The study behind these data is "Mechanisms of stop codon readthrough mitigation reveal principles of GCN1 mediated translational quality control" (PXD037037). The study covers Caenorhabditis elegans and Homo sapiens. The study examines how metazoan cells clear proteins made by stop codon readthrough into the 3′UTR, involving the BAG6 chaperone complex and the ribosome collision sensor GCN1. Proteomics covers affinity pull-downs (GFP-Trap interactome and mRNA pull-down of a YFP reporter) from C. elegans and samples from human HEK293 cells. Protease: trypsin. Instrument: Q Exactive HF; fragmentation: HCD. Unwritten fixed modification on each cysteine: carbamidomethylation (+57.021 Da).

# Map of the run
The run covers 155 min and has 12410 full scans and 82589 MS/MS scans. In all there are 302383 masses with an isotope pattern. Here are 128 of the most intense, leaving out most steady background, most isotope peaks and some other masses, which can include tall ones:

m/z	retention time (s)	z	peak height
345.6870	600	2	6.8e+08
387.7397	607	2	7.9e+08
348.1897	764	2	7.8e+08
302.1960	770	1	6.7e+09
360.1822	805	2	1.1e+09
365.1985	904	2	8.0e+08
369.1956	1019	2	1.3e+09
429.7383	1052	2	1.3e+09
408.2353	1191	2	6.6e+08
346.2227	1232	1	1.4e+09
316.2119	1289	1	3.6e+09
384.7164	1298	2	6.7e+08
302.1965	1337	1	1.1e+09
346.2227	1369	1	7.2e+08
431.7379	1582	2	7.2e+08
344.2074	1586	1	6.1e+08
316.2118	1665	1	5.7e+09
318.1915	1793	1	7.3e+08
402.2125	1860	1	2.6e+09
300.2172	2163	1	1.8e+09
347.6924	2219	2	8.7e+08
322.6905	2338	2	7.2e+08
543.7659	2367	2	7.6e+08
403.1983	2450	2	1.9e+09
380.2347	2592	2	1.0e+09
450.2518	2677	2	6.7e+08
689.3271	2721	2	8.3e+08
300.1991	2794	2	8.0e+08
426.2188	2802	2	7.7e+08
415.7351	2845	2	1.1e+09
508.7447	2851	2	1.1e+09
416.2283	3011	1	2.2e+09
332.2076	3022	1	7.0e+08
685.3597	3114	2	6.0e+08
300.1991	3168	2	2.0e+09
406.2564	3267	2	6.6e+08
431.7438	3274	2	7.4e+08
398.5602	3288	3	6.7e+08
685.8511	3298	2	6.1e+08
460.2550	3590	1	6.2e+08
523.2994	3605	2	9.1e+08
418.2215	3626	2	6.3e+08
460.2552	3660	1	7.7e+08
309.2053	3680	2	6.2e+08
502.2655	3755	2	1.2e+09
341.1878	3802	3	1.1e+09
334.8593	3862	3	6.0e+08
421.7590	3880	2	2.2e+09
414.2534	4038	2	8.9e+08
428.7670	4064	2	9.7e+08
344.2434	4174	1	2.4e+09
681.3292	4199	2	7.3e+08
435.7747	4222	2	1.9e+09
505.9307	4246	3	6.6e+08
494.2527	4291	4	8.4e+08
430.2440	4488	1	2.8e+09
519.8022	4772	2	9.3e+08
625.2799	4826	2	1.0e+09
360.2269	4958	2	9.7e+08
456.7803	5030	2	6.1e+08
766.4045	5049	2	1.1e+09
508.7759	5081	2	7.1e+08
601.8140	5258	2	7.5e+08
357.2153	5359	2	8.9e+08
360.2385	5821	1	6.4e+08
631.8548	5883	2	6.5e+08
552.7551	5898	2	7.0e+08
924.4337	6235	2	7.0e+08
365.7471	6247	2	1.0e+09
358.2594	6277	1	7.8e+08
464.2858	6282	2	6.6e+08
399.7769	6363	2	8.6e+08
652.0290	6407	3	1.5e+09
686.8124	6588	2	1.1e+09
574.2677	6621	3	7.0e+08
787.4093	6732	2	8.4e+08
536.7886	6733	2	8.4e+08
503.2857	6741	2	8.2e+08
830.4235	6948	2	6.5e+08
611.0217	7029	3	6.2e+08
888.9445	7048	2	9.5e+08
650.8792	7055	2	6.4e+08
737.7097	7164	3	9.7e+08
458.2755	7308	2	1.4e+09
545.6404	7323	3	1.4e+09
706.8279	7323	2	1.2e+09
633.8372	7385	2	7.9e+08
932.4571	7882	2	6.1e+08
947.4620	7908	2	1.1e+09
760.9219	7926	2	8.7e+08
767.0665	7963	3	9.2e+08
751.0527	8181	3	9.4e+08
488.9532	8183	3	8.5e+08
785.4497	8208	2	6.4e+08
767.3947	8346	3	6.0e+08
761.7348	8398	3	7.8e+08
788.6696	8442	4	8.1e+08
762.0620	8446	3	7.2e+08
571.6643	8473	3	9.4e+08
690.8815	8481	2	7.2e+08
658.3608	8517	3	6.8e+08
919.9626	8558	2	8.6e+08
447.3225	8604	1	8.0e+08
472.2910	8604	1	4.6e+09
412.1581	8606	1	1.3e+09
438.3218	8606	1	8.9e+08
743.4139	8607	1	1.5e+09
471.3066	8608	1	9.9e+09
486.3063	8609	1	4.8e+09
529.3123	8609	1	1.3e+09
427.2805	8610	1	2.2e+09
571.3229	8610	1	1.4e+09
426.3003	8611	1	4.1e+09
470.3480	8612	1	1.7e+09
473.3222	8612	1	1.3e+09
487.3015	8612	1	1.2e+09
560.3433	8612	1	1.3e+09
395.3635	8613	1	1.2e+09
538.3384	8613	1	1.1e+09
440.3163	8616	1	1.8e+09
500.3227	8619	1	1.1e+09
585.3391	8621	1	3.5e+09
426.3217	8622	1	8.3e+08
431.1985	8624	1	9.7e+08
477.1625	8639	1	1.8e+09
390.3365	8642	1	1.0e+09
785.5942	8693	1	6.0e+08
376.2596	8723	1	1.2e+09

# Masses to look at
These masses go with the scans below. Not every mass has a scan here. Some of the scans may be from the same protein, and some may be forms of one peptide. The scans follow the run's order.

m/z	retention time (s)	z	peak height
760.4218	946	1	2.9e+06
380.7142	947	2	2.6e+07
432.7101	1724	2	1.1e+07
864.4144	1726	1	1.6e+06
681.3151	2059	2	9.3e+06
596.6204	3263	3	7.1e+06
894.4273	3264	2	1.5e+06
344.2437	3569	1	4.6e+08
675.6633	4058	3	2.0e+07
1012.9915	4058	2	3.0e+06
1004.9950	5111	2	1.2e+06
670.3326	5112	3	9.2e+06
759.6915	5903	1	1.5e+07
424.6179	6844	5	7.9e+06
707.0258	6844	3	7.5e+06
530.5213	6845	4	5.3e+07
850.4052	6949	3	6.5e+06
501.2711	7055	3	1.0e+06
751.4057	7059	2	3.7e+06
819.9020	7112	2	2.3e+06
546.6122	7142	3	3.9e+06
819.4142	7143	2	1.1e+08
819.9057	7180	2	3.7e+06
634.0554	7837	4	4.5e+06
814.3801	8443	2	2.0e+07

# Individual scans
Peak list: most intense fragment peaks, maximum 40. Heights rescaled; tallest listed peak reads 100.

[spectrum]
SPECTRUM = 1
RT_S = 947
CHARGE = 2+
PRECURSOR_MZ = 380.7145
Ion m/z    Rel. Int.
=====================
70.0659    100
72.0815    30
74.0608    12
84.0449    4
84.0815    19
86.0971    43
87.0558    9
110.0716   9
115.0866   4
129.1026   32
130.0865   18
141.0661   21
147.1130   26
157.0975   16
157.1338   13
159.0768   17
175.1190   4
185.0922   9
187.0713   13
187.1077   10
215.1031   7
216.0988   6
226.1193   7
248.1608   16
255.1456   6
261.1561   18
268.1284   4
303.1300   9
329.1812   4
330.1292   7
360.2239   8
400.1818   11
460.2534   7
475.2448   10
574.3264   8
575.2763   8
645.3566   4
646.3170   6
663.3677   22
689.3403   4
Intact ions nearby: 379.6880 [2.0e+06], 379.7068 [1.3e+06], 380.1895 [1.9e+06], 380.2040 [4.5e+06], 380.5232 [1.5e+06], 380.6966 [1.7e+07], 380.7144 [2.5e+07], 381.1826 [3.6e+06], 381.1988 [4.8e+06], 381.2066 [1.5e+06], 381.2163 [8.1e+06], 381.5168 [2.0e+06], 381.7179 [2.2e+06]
Proposed peptides: {"PSTNLTK": 0.99}
Peak assignments: 70.07 [immonium P] | 74.06 [immonium T] | 84.08 [immonium K-NH3] | 86.10 [immonium L/I] | 87.06 [immonium N] | 129.10 [y1-H2O] | 130.09 [y1-NH3] | 147.11 [y1] | 157.10 [a2] | 185.09 [b2] | 216.10 [TN internal] | 248.16 [y2] | 268.13 [b3-H2O] | 303.13 [STN internal] | 329.18 [TNL internal] | 400.18 [b4] | 645.36 [y6-H2O] | 663.37 [y6]

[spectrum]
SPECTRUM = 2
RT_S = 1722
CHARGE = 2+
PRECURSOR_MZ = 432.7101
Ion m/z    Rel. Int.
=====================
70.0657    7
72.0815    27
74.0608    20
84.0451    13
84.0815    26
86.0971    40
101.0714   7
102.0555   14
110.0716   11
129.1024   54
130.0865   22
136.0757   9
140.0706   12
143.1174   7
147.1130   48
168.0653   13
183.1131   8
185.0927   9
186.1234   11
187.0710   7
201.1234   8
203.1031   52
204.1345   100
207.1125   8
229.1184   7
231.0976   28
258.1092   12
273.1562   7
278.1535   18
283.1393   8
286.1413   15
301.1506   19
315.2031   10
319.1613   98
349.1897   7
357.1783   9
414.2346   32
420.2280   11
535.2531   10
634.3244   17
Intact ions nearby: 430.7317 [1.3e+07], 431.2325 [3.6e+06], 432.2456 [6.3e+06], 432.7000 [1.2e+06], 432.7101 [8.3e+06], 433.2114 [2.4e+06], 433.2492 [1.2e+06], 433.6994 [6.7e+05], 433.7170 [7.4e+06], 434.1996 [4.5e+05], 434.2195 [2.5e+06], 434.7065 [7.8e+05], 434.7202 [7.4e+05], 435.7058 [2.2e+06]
Proposed peptides: {"TEVDAAMK": 0.99}
Peak assignments: 72.08 [immonium V] | 74.06 [a1] | 84.05 [immonium E-H2O] | 84.08 [immonium K-NH3] | 102.06 [immonium E] | 129.10 [y1-H2O] | 130.09 [y1-NH3] | 147.11 [y1] | 203.10 [a2] | 231.10 [b2] | 258.11 [DAA internal] | 278.15 [y2] | 286.14 [VDA internal] | 349.19 [y3] | 357.18 [VDAA internal] | 420.23 [y4] | 535.25 [y5] | 634.32 [y6]

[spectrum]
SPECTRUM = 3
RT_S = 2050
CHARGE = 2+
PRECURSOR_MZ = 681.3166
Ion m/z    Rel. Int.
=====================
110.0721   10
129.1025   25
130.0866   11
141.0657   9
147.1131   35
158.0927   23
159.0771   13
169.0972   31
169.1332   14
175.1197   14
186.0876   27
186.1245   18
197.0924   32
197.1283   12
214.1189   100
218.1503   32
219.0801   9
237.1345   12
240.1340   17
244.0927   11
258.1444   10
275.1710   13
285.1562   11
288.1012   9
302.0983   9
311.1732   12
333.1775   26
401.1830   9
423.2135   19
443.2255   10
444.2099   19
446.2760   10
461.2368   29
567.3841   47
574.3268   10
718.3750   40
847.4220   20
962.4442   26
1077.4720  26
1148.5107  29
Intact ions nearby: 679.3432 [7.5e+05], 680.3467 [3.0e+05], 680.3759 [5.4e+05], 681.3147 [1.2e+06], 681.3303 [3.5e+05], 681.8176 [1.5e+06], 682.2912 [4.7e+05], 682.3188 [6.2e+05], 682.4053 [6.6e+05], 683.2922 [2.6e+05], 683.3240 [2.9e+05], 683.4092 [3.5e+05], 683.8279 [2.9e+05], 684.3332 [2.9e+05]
Proposed peptides: {"VNADDEGSIQDAK": 0.99}
Peak assignments: 129.10 [y1-H2O] | 130.09 [y1-NH3] | 147.11 [y1] | 158.09 [NA-CO internal] | 186.09 [NA internal] | 186.12 [a2] | 197.09 [b2-NH3] | 214.12 [b2] | 218.15 [y2] | 240.13 [GSI-H2O internal] | 244.09 [QD internal] | 258.14 [GSI internal] | 285.16 [b3] | 302.10 [ADD internal] | 333.18 [y3] | 443.23 [y4-H2O] | 444.21 [y4-NH3] | 461.24 [y4] | 574.33 [y5] | 718.38 [y7] | 847.42 [y8] | 962.44 [y9] | 1077.47 [y10] | 1148.51 [y11]

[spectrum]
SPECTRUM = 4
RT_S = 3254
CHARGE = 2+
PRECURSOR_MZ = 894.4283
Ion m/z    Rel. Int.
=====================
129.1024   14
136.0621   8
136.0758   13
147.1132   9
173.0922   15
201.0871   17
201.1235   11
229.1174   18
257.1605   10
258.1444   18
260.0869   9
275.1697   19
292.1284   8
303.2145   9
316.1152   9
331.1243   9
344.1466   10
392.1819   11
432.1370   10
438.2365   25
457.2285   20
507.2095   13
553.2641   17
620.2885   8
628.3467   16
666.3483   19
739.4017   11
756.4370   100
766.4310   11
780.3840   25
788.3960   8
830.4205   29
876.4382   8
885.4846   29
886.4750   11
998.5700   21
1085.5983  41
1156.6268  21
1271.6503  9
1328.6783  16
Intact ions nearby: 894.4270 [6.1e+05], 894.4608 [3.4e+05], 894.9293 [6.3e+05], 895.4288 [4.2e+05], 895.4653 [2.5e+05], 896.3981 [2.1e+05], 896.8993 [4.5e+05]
Proposed peptides: {"AEN[+0.9840]GSGDASLEPENLRK": 0.98}
Peak assignments: 129.10 [y1-H2O] | 147.11 [y1] | 173.09 [a2] | 201.09 [b2] | 201.12 [SL internal] | 260.09 [N[+0.9840]GS internal] | 303.21 [y2] | 316.12 [b3] | 331.12 [SGDA internal] | 739.40 [y6-NH3] | 756.44 [y6] | 885.48 [y7] | 998.57 [y8] | 1085.60 [y9] | 1156.63 [y10] | 1271.65 [y11] | 1328.68 [y12]

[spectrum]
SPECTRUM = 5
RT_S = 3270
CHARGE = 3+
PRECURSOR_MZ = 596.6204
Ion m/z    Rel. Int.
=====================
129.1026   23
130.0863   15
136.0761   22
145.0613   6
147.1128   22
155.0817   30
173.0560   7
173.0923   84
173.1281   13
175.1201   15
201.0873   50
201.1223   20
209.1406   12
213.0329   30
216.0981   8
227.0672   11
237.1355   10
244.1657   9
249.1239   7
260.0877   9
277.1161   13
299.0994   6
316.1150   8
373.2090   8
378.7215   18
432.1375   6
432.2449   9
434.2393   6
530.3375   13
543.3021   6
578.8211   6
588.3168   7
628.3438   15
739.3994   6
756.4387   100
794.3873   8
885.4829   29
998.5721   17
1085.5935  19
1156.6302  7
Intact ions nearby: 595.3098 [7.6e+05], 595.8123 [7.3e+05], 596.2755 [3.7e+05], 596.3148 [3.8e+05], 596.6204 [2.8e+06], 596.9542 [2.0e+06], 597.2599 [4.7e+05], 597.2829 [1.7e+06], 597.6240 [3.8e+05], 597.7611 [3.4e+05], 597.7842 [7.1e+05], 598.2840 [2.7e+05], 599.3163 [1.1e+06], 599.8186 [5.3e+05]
Same neutral mass as scan 4, at another charge and at about the same time. The peaks in common include that scan's b2, b3, y1, y6, y7, y8, y9 and y10.
Proposed peptides: {"AEN[+0.9840]GSGDASLEPENLRK": 0.98}
Peak assignments: 129.10 [y1-H2O] | 130.09 [y1-NH3] | 145.06 [GS internal] | 147.11 [y1] | 173.06 [N[+0.9840]G internal] | 173.09 [a2] | 173.13 [SL-CO internal] | 201.09 [b2] | 201.12 [SL internal] | 260.09 [N[+0.9840]GS internal] | 316.12 [b3] | 378.72 [y6²⁺] | 434.24 [y7-H2O²⁺] | 530.34 [y4] | 543.30 [y9²⁺] | 578.82 [y10²⁺] | 756.44 [y6] | 794.39 [y15²⁺] | 885.48 [y7] | 998.57 [y8] | 1085.59 [y9] | 1156.63 [y10]

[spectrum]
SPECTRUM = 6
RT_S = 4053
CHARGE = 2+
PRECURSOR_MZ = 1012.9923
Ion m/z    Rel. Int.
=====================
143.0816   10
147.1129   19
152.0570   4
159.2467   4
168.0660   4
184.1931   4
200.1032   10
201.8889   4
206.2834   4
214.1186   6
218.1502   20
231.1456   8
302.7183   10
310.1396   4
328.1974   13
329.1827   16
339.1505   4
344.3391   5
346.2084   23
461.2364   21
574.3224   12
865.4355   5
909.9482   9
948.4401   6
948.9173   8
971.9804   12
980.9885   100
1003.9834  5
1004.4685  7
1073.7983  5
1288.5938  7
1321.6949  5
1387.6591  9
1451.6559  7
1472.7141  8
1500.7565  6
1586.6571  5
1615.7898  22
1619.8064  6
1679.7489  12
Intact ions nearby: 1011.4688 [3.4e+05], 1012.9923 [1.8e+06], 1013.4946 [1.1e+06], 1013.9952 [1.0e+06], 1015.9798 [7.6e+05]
Proposed peptides: {"AAAQGM[+15.9949]GTFSREEVLDQAK": 0.90}
Peak assignments: 143.08 [b2] | 147.11 [y1] | 214.12 [b3] | 218.15 [y2] | 328.20 [y3-H2O] | 329.18 [y3-NH3] | 346.21 [y3] | 461.24 [y4] | 574.32 [y5] | 980.99 [prec-CH4SO²⁺] | 1003.98 [prec-H2O²⁺] | 1004.47 [prec-NH3²⁺] | 1288.59 [b13-CH4SO] | 1387.66 [b14-CH4SO] | 1451.66 [b14] | 1619.81 [y15-CH4SO]

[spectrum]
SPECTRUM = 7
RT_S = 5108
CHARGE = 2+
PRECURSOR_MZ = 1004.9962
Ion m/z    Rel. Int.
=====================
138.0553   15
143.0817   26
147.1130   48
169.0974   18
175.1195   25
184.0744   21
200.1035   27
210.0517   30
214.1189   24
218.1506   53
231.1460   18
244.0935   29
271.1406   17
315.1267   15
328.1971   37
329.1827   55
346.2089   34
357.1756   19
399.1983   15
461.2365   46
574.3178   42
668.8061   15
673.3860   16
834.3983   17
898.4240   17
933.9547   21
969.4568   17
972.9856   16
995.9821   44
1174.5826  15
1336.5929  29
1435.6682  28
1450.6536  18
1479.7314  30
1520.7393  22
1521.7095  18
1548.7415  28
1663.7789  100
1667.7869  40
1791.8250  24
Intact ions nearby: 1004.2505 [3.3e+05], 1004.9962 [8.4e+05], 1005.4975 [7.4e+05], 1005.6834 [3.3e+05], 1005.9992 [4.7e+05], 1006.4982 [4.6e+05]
Relative to scan 6, the neutral mass is about 15.99 Da lighter. The peaks in common include that scan's b2, b3, y1, y2, y3, y4 and y5. Moved by the same mass: scan 6's b14 to 1435.67.
Proposed peptides: {"AAAQGMGTFSREEVLDQAK": 0.99}
Peak assignments: 143.08 [b2] | 147.11 [y1] | 200.10 [AQ internal] | 214.12 [b3] | 218.15 [y2] | 244.09 [DQ internal] | 271.14 [AAQ internal] | 328.20 [y3-H2O] | 329.18 [y3-NH3] | 346.21 [y3] | 357.18 [LDQ internal] | 399.20 [b5] | 461.24 [y4] | 574.32 [y5] | 668.81 [b13²⁺] | 673.39 [y6] | 834.40 [y15²⁺] | 898.42 [y16²⁺] | 933.95 [y17²⁺] | 969.46 [y18²⁺] | 995.98 [prec-H2O²⁺] | 1336.59 [b13] | 1435.67 [b14] | 1479.73 [y13] | 1548.74 [b15] | 1663.78 [b16] | 1667.79 [y15] | 1791.83 [b17]

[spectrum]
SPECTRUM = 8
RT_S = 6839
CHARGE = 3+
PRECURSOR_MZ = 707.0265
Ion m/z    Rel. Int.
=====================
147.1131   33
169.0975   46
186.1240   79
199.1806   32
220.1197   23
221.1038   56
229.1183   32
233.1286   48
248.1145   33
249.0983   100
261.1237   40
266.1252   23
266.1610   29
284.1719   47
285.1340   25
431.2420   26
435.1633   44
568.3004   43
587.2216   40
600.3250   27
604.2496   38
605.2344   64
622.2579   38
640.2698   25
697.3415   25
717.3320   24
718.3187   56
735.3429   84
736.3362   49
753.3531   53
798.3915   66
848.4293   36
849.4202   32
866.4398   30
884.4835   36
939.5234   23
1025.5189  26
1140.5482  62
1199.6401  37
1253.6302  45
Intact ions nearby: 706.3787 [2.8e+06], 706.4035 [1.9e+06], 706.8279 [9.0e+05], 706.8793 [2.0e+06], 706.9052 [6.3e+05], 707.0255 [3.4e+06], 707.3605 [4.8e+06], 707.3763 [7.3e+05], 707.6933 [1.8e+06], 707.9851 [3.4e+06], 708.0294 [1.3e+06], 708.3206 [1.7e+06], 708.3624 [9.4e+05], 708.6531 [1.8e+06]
Proposed peptides: {"QHADSTIIIDNLTEHFHK": 0.99}
Peak assignments: 147.11 [y1] | 229.12 [ID internal] | 248.11 [b2-H2O] | 249.10 [b2-NH3] | 266.13 [b2] | 266.16 [y2-H2O] | 284.17 [y2] | 285.13 [HF internal] | 431.24 [y3] | 435.16 [b4-NH3] | 568.30 [y4] | 622.26 [b6-H2O] | 640.27 [b6] | 697.34 [y5] | 735.34 [b7-H2O] | 753.35 [b7] | 798.39 [y6] | 848.43 [b8-H2O] | 849.42 [b8-NH3] | 866.44 [b8] | 1025.52 [y8] | 1140.55 [y9] | 1253.63 [y10]

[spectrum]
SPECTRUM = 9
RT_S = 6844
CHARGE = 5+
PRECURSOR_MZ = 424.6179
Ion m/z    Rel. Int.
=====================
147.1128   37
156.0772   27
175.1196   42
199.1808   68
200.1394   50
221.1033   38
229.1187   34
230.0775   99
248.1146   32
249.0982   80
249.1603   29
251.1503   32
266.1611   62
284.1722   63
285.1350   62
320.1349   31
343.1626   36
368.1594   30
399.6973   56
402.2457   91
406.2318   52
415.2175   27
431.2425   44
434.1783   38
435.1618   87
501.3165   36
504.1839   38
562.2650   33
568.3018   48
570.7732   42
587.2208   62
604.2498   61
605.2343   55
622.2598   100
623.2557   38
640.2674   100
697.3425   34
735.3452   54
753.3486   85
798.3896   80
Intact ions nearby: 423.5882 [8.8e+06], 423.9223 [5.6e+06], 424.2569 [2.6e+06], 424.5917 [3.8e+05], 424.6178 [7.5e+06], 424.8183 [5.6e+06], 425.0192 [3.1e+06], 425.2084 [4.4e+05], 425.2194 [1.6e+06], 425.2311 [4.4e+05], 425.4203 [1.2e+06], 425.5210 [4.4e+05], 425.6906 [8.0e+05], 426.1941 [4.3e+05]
The same neutral mass as scan 8, in a different charge state and at about the same time. Shared peaks include scan 8's b6, b7, y1, y2, y3, y4, y5 and y6.
Proposed peptides: {"QHADSTIIIDNLTEHFHK": 0.99}
Peak assignments: 147.11 [y1] | 229.12 [ID internal] | 230.08 [DN internal] | 248.11 [b2-H2O] | 249.10 [b2-NH3] | 266.16 [y2-H2O] | 284.17 [y2] | 285.14 [HF internal] | 320.13 [b3-NH3] | 343.16 [IDN internal] | 368.16 [TEH internal] | 399.70 [y6²⁺] | 431.24 [y3] | 434.18 [b4-H2O] | 435.16 [b4-NH3] | 562.27 [y9-NH3²⁺] | 568.30 [y4] | 570.77 [y9²⁺] | 622.26 [b6-H2O] | 640.27 [b6] | 697.34 [y5] | 735.35 [b7-H2O] | 753.35 [b7] | 798.39 [y6]

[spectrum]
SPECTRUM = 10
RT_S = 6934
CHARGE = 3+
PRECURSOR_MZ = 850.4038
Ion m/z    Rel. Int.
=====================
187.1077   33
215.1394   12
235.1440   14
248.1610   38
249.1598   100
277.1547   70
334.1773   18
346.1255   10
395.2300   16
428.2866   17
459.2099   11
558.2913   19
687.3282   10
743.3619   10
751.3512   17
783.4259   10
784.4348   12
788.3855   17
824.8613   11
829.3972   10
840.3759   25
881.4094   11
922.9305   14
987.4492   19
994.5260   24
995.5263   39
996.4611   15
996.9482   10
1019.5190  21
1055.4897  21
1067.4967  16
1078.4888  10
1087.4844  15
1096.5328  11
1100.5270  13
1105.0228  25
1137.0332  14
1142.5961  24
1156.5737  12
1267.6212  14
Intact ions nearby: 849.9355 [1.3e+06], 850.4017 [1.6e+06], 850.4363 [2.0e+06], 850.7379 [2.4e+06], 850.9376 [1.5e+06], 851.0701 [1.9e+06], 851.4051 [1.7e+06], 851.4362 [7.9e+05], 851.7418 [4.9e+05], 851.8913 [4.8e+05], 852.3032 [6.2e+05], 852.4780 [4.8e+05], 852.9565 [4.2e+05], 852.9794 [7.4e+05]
Proposed peptides: {"LYVSGVREDHTEDM[+15.9949]LTEYFTK": 0.99}
Peak assignments: 187.11 [VS internal] | 215.14 [LT internal] | 248.16 [y2] | 249.16 [a2] | 277.15 [b2] | 346.13 [TED internal] | 395.23 [y3] | 558.29 [y4] | 687.33 [y5] | 751.35 [b13²⁺] | 788.39 [y6] | 824.86 [b14²⁺] | 881.41 [b15²⁺] | 922.93 [b16-H2O²⁺] | 987.45 [b17-H2O²⁺] | 996.46 [b17²⁺] | 1019.52 [b9] | 1055.49 [y18-CH4SO²⁺] | 1078.49 [y18-H2O²⁺] | 1087.48 [y18²⁺] | 1105.02 [y19-CH4SO²⁺] | 1137.03 [y19²⁺] | 1156.57 [b10]

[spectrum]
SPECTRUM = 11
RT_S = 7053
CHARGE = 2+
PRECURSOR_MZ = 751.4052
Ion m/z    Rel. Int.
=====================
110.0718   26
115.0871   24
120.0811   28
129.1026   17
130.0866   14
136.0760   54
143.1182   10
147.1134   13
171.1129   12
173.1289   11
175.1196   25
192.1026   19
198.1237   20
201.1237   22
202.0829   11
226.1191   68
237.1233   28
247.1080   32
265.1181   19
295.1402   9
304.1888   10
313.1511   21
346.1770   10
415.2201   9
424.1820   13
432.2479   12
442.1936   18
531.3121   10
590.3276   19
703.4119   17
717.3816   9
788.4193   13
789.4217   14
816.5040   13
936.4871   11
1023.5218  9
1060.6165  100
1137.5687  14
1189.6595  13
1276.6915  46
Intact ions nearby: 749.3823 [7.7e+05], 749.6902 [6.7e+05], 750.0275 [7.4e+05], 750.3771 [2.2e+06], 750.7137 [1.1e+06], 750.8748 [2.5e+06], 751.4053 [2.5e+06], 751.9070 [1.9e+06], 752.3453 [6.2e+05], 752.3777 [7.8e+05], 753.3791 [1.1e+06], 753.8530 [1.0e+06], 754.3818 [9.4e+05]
Proposed peptides: {"PQSEPFLISASVAR": 0.99}
Peak assignments: 120.08 [immonium F] | 143.12 [VA-CO internal] | 171.11 [VA internal] | 173.13 [IS-CO internal] | 175.12 [y1] | 198.12 [a2] | 201.12 [IS internal] | 226.12 [b2] | 295.14 [b3-H2O] | 313.15 [b3] | 424.18 [b4-H2O] | 442.19 [b4] | 590.33 [y6] | 703.41 [y7] | 1060.62 [y10] | 1189.66 [y11] | 1276.69 [y12]

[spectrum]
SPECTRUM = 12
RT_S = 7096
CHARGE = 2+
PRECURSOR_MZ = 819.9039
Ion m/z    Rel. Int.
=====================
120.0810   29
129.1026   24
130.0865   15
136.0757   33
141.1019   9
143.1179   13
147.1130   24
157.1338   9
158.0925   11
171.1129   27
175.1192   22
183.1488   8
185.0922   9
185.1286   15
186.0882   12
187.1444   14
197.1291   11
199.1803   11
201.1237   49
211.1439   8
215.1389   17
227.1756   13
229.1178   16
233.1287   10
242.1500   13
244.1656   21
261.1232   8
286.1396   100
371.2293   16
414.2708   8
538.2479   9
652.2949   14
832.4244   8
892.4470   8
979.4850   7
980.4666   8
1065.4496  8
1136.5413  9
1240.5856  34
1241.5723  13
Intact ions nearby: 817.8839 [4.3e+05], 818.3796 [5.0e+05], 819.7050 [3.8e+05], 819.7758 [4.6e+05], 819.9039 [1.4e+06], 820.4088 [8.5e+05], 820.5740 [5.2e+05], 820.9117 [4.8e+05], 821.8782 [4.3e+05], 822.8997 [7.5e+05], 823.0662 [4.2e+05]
Proposed peptides: {"VADIPYTNINN[+0.9840]EFK": 0.85, "VADIPYTNIN[+0.9840]NEFK": 0.05}
Same sequence; the site is what is uncertain.
Peak assignments, assuming the first: 120.08 [immonium F] | 129.10 [y1-H2O] | 130.09 [y1-NH3] | 136.08 [immonium Y] | 143.12 [a2] | 147.11 [y1] | 171.11 [b2] | 183.15 [IP-CO internal] | 201.12 [DI-CO internal] | 211.14 [IP internal] | 229.12 [DI internal] | 233.13 [PY-CO internal] | 261.12 [PY internal] | 286.14 [b3] | 538.25 [y4] | 652.29 [y5] | 980.47 [y8] | 1240.59 [y10]

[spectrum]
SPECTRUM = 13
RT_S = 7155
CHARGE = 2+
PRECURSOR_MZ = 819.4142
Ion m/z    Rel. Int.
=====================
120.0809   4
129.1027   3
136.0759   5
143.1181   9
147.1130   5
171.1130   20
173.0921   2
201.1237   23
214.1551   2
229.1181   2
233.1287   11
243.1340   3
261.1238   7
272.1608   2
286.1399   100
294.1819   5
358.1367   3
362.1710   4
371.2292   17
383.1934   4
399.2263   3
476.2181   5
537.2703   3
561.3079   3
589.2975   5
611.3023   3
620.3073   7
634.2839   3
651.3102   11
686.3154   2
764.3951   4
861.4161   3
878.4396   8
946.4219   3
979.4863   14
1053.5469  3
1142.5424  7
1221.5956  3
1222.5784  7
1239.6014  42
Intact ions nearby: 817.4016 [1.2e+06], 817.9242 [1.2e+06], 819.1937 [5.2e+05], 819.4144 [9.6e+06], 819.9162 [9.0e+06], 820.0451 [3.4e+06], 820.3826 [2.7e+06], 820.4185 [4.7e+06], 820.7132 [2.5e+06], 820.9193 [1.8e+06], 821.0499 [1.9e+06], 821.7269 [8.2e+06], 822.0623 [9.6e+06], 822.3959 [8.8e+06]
Relative to scan 12, this peptide measures about 0.98 Da lighter. Recurring here: scan 12's b2, b3 and y1. Moved by the same mass: that scan's y4 to 537.27, y5 to 651.31, y8 to 979.49, y10 to 1239.60.
Proposed peptides: {"VADIPYTNINNEFK": 0.99}
Peak assignments: 120.08 [immonium F] | 129.10 [y1-H2O] | 136.08 [immonium Y] | 143.12 [a2] | 147.11 [y1] | 171.11 [b2] | 201.12 [DI-CO internal] | 229.12 [DI internal] | 233.13 [PY-CO internal] | 261.12 [PY internal] | 286.14 [b3] | 294.18 [y2] | 358.14 [NNE internal] | 362.17 [PYT internal] | 371.23 [a4] | 399.23 [b4] | 476.22 [PYTN internal] | 537.27 [y4] | 589.30 [PYTNI internal] | 611.30 [y10-H2O²⁺] | 620.31 [y10²⁺] | 634.28 [y5-NH3] | 651.31 [y5] | 764.40 [y6] | 861.42 [y7-NH3] | 878.44 [y7] | 979.49 [y8] | 1142.54 [y9] | 1221.60 [y10-H2O] | 1222.58 [y10-NH3] | 1239.60 [y10]

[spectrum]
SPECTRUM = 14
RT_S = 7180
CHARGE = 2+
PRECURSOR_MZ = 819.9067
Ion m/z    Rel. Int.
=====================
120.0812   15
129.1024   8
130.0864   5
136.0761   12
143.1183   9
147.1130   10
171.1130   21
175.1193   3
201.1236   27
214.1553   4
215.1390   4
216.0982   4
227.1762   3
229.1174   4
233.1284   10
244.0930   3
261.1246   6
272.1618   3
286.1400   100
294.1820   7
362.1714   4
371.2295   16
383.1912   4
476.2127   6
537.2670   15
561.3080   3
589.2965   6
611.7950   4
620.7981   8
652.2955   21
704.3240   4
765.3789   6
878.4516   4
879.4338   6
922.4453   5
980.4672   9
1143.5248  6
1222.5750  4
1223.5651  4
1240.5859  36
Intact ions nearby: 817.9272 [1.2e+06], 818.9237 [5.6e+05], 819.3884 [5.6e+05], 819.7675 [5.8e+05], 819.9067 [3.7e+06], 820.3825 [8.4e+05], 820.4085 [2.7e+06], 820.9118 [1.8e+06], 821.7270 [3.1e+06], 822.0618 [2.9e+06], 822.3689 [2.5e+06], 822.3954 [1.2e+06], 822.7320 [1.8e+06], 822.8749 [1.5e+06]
The same precursor as scan 12. A modification may sit on another residue here, which would move the fragments between the two sites. Recurring here: that scan's b2, b3, y1, y5, y8 and y10.
Proposed peptides: {"VADIPYTNIN[+0.9840]NEFK": 0.98}
Peak assignments: 120.08 [immonium F] | 129.10 [y1-H2O] | 130.09 [y1-NH3] | 136.08 [immonium Y] | 143.12 [a2] | 147.11 [y1] | 171.11 [b2] | 201.12 [DI-CO internal] | 216.10 [TN internal] | 229.12 [DI internal] | 233.13 [PY-CO internal] | 244.09 [NE internal] | 261.12 [PY internal] | 286.14 [b3] | 294.18 [y2] | 362.17 [PYT internal] | 476.21 [PYTN internal] | 537.27 [y4] | 589.30 [PYTNI internal] | 611.80 [y10-H2O²⁺] | 620.80 [y10²⁺] | 652.30 [y5] | 704.32 [PYTNIN[+0.9840] internal] | 765.38 [y6] | 980.47 [y8] | 1143.52 [y9] | 1222.58 [y10-H2O] | 1223.57 [y10-NH3] | 1240.59 [y10]

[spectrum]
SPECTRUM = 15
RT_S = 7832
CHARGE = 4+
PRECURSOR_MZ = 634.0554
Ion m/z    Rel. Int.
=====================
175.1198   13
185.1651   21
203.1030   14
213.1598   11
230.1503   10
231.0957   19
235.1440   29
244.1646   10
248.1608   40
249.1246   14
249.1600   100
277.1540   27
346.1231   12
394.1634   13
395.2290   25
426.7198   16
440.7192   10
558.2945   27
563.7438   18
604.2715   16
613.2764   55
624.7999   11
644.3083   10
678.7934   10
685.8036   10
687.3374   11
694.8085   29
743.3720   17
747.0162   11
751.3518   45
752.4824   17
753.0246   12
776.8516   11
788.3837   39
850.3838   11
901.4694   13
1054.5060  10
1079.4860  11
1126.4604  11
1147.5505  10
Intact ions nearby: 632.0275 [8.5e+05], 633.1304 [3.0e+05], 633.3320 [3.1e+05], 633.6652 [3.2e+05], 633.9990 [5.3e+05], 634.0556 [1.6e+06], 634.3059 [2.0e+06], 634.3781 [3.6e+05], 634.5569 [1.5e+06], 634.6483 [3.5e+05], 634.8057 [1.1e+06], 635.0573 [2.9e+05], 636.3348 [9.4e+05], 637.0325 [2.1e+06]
Relative to scan 10, this peptide measures about 16.00 Da lighter. The peaks in common include scan 10's b2, b13²⁺, y2, y3, y4, y5 and y6. Moved by the same mass, divided by the ion's charge: that scan's y18²⁺ to 1079.49.
Proposed peptides: {"LYVSGVREDHTEDMLTEYFTK": 0.99}
Peak assignments: 230.15 [y2-H2O] | 248.16 [y2] | 249.12 [FT internal] | 249.16 [a2] | 277.15 [b2] | 346.12 [TED internal] | 394.16 [TEY internal] | 395.23 [y3] | 558.29 [y4] | 687.34 [y5] | 751.35 [b13²⁺] | 753.02 [y19³⁺] | 788.38 [y6] | 901.47 [y7] | 1079.49 [y18²⁺] | 1147.55 [y9]

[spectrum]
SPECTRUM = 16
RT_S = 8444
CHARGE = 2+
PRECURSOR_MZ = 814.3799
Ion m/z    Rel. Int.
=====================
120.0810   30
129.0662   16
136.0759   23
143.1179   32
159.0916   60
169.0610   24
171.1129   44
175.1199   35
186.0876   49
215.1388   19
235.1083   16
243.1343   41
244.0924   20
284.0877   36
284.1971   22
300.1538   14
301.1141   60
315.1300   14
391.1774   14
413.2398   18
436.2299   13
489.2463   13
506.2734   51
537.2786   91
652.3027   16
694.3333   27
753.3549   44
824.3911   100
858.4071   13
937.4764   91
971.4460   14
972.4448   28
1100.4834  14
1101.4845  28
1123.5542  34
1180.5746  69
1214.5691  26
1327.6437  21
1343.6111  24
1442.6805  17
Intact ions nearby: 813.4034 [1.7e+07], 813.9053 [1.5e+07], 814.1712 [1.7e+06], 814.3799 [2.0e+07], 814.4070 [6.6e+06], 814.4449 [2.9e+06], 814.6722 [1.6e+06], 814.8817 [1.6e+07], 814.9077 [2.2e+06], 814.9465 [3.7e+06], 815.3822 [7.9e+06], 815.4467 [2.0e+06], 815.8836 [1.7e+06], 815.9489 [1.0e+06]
Proposed peptides: {"GQDFGWLATDTGFGR": 0.99}
Peak assignments: 120.08 [immonium F] | 159.09 [immonium W] | 169.06 [b2-NH3] | 175.12 [y1] | 186.09 [b2] | 244.09 [QD internal] | 284.09 [b3-NH3] | 301.11 [b3] | 391.18 [FGW internal] | 436.23 [y4] | 537.28 [y5] | 652.30 [y6] | 753.35 [y7] | 824.39 [y8] | 937.48 [y9] | 1123.55 [y10] | 1180.57 [y11] | 1327.64 [y12] | 1442.68 [y13]
Probable second peptide in the scan: AVIELENYGMPFSR (2+, m/z 813.40): 171.11 [b2] | 284.20 [b3] | 413.24 [b4] | 506.27 [y4] | 694.33 [y6] | 971.45 [y8] | 1100.48 [y9]

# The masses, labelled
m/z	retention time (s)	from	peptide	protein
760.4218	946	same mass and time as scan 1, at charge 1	PSTNLTK	faxc-1
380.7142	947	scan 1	PSTNLTK	faxc-1
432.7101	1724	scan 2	TEVDAAMK	hrpa-1
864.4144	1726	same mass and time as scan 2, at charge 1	TEVDAAMK	hrpa-1
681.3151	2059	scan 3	VNADDEGSIQDAK	Ribosomal L1 domain-containing protein (Q20720)
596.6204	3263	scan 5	AEN[+0.9840]GSGDASLEPENLRK	hrpa-1
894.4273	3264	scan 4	AEN[+0.9840]GSGDASLEPENLRK	hrpa-1
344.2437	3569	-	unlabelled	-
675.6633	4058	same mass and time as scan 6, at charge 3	AAAQGM[+15.9949]GTFSREEVLDQAK	faxc-1
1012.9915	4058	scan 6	AAAQGM[+15.9949]GTFSREEVLDQAK	faxc-1
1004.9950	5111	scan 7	AAAQGMGTFSREEVLDQAK	faxc-1
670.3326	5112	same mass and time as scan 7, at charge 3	AAAQGMGTFSREEVLDQAK	faxc-1
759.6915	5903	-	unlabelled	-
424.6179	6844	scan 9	QHADSTIIIDNLTEHFHK	faxc-1
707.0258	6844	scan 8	QHADSTIIIDNLTEHFHK	faxc-1
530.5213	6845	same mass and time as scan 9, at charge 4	QHADSTIIIDNLTEHFHK	faxc-1
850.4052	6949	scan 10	LYVSGVREDHTEDM[+15.9949]LTEYFTK	hrpa-1
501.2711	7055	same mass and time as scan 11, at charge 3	PQSEPFLISASVAR	Copper transport protein (Q6BEW1)
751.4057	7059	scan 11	PQSEPFLISASVAR	Copper transport protein (Q6BEW1)
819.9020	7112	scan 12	VADIPYTNINN[+0.9840]EFK (site uncertain)	faxc-1
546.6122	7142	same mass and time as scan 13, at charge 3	VADIPYTNINNEFK	faxc-1
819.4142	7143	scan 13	VADIPYTNINNEFK	faxc-1
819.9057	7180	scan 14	VADIPYTNIN[+0.9840]NEFK	faxc-1
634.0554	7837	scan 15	LYVSGVREDHTEDMLTEYFTK	hrpa-1
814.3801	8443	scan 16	GQDFGWLATDTGFGR	faxc-1

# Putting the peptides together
- Scans 1, 6, 7, 8, 9, 12, 13, 14 and 16: 5 peptides of GST N-terminal domain-containing protein (faxc-1, Q9NA74). These scans cover residues 2-8, 43-56, 73-90, 124-138 and 164-182 of its 269 residues.
- Scans 2, 4, 5, 10 and 15: 3 peptides of Heterogeneous nuclear ribonucleoprotein A1 (hrpa-1, Q22037). These scans cover residues 8-24, 75-82 and 116-136 of its 346 residues.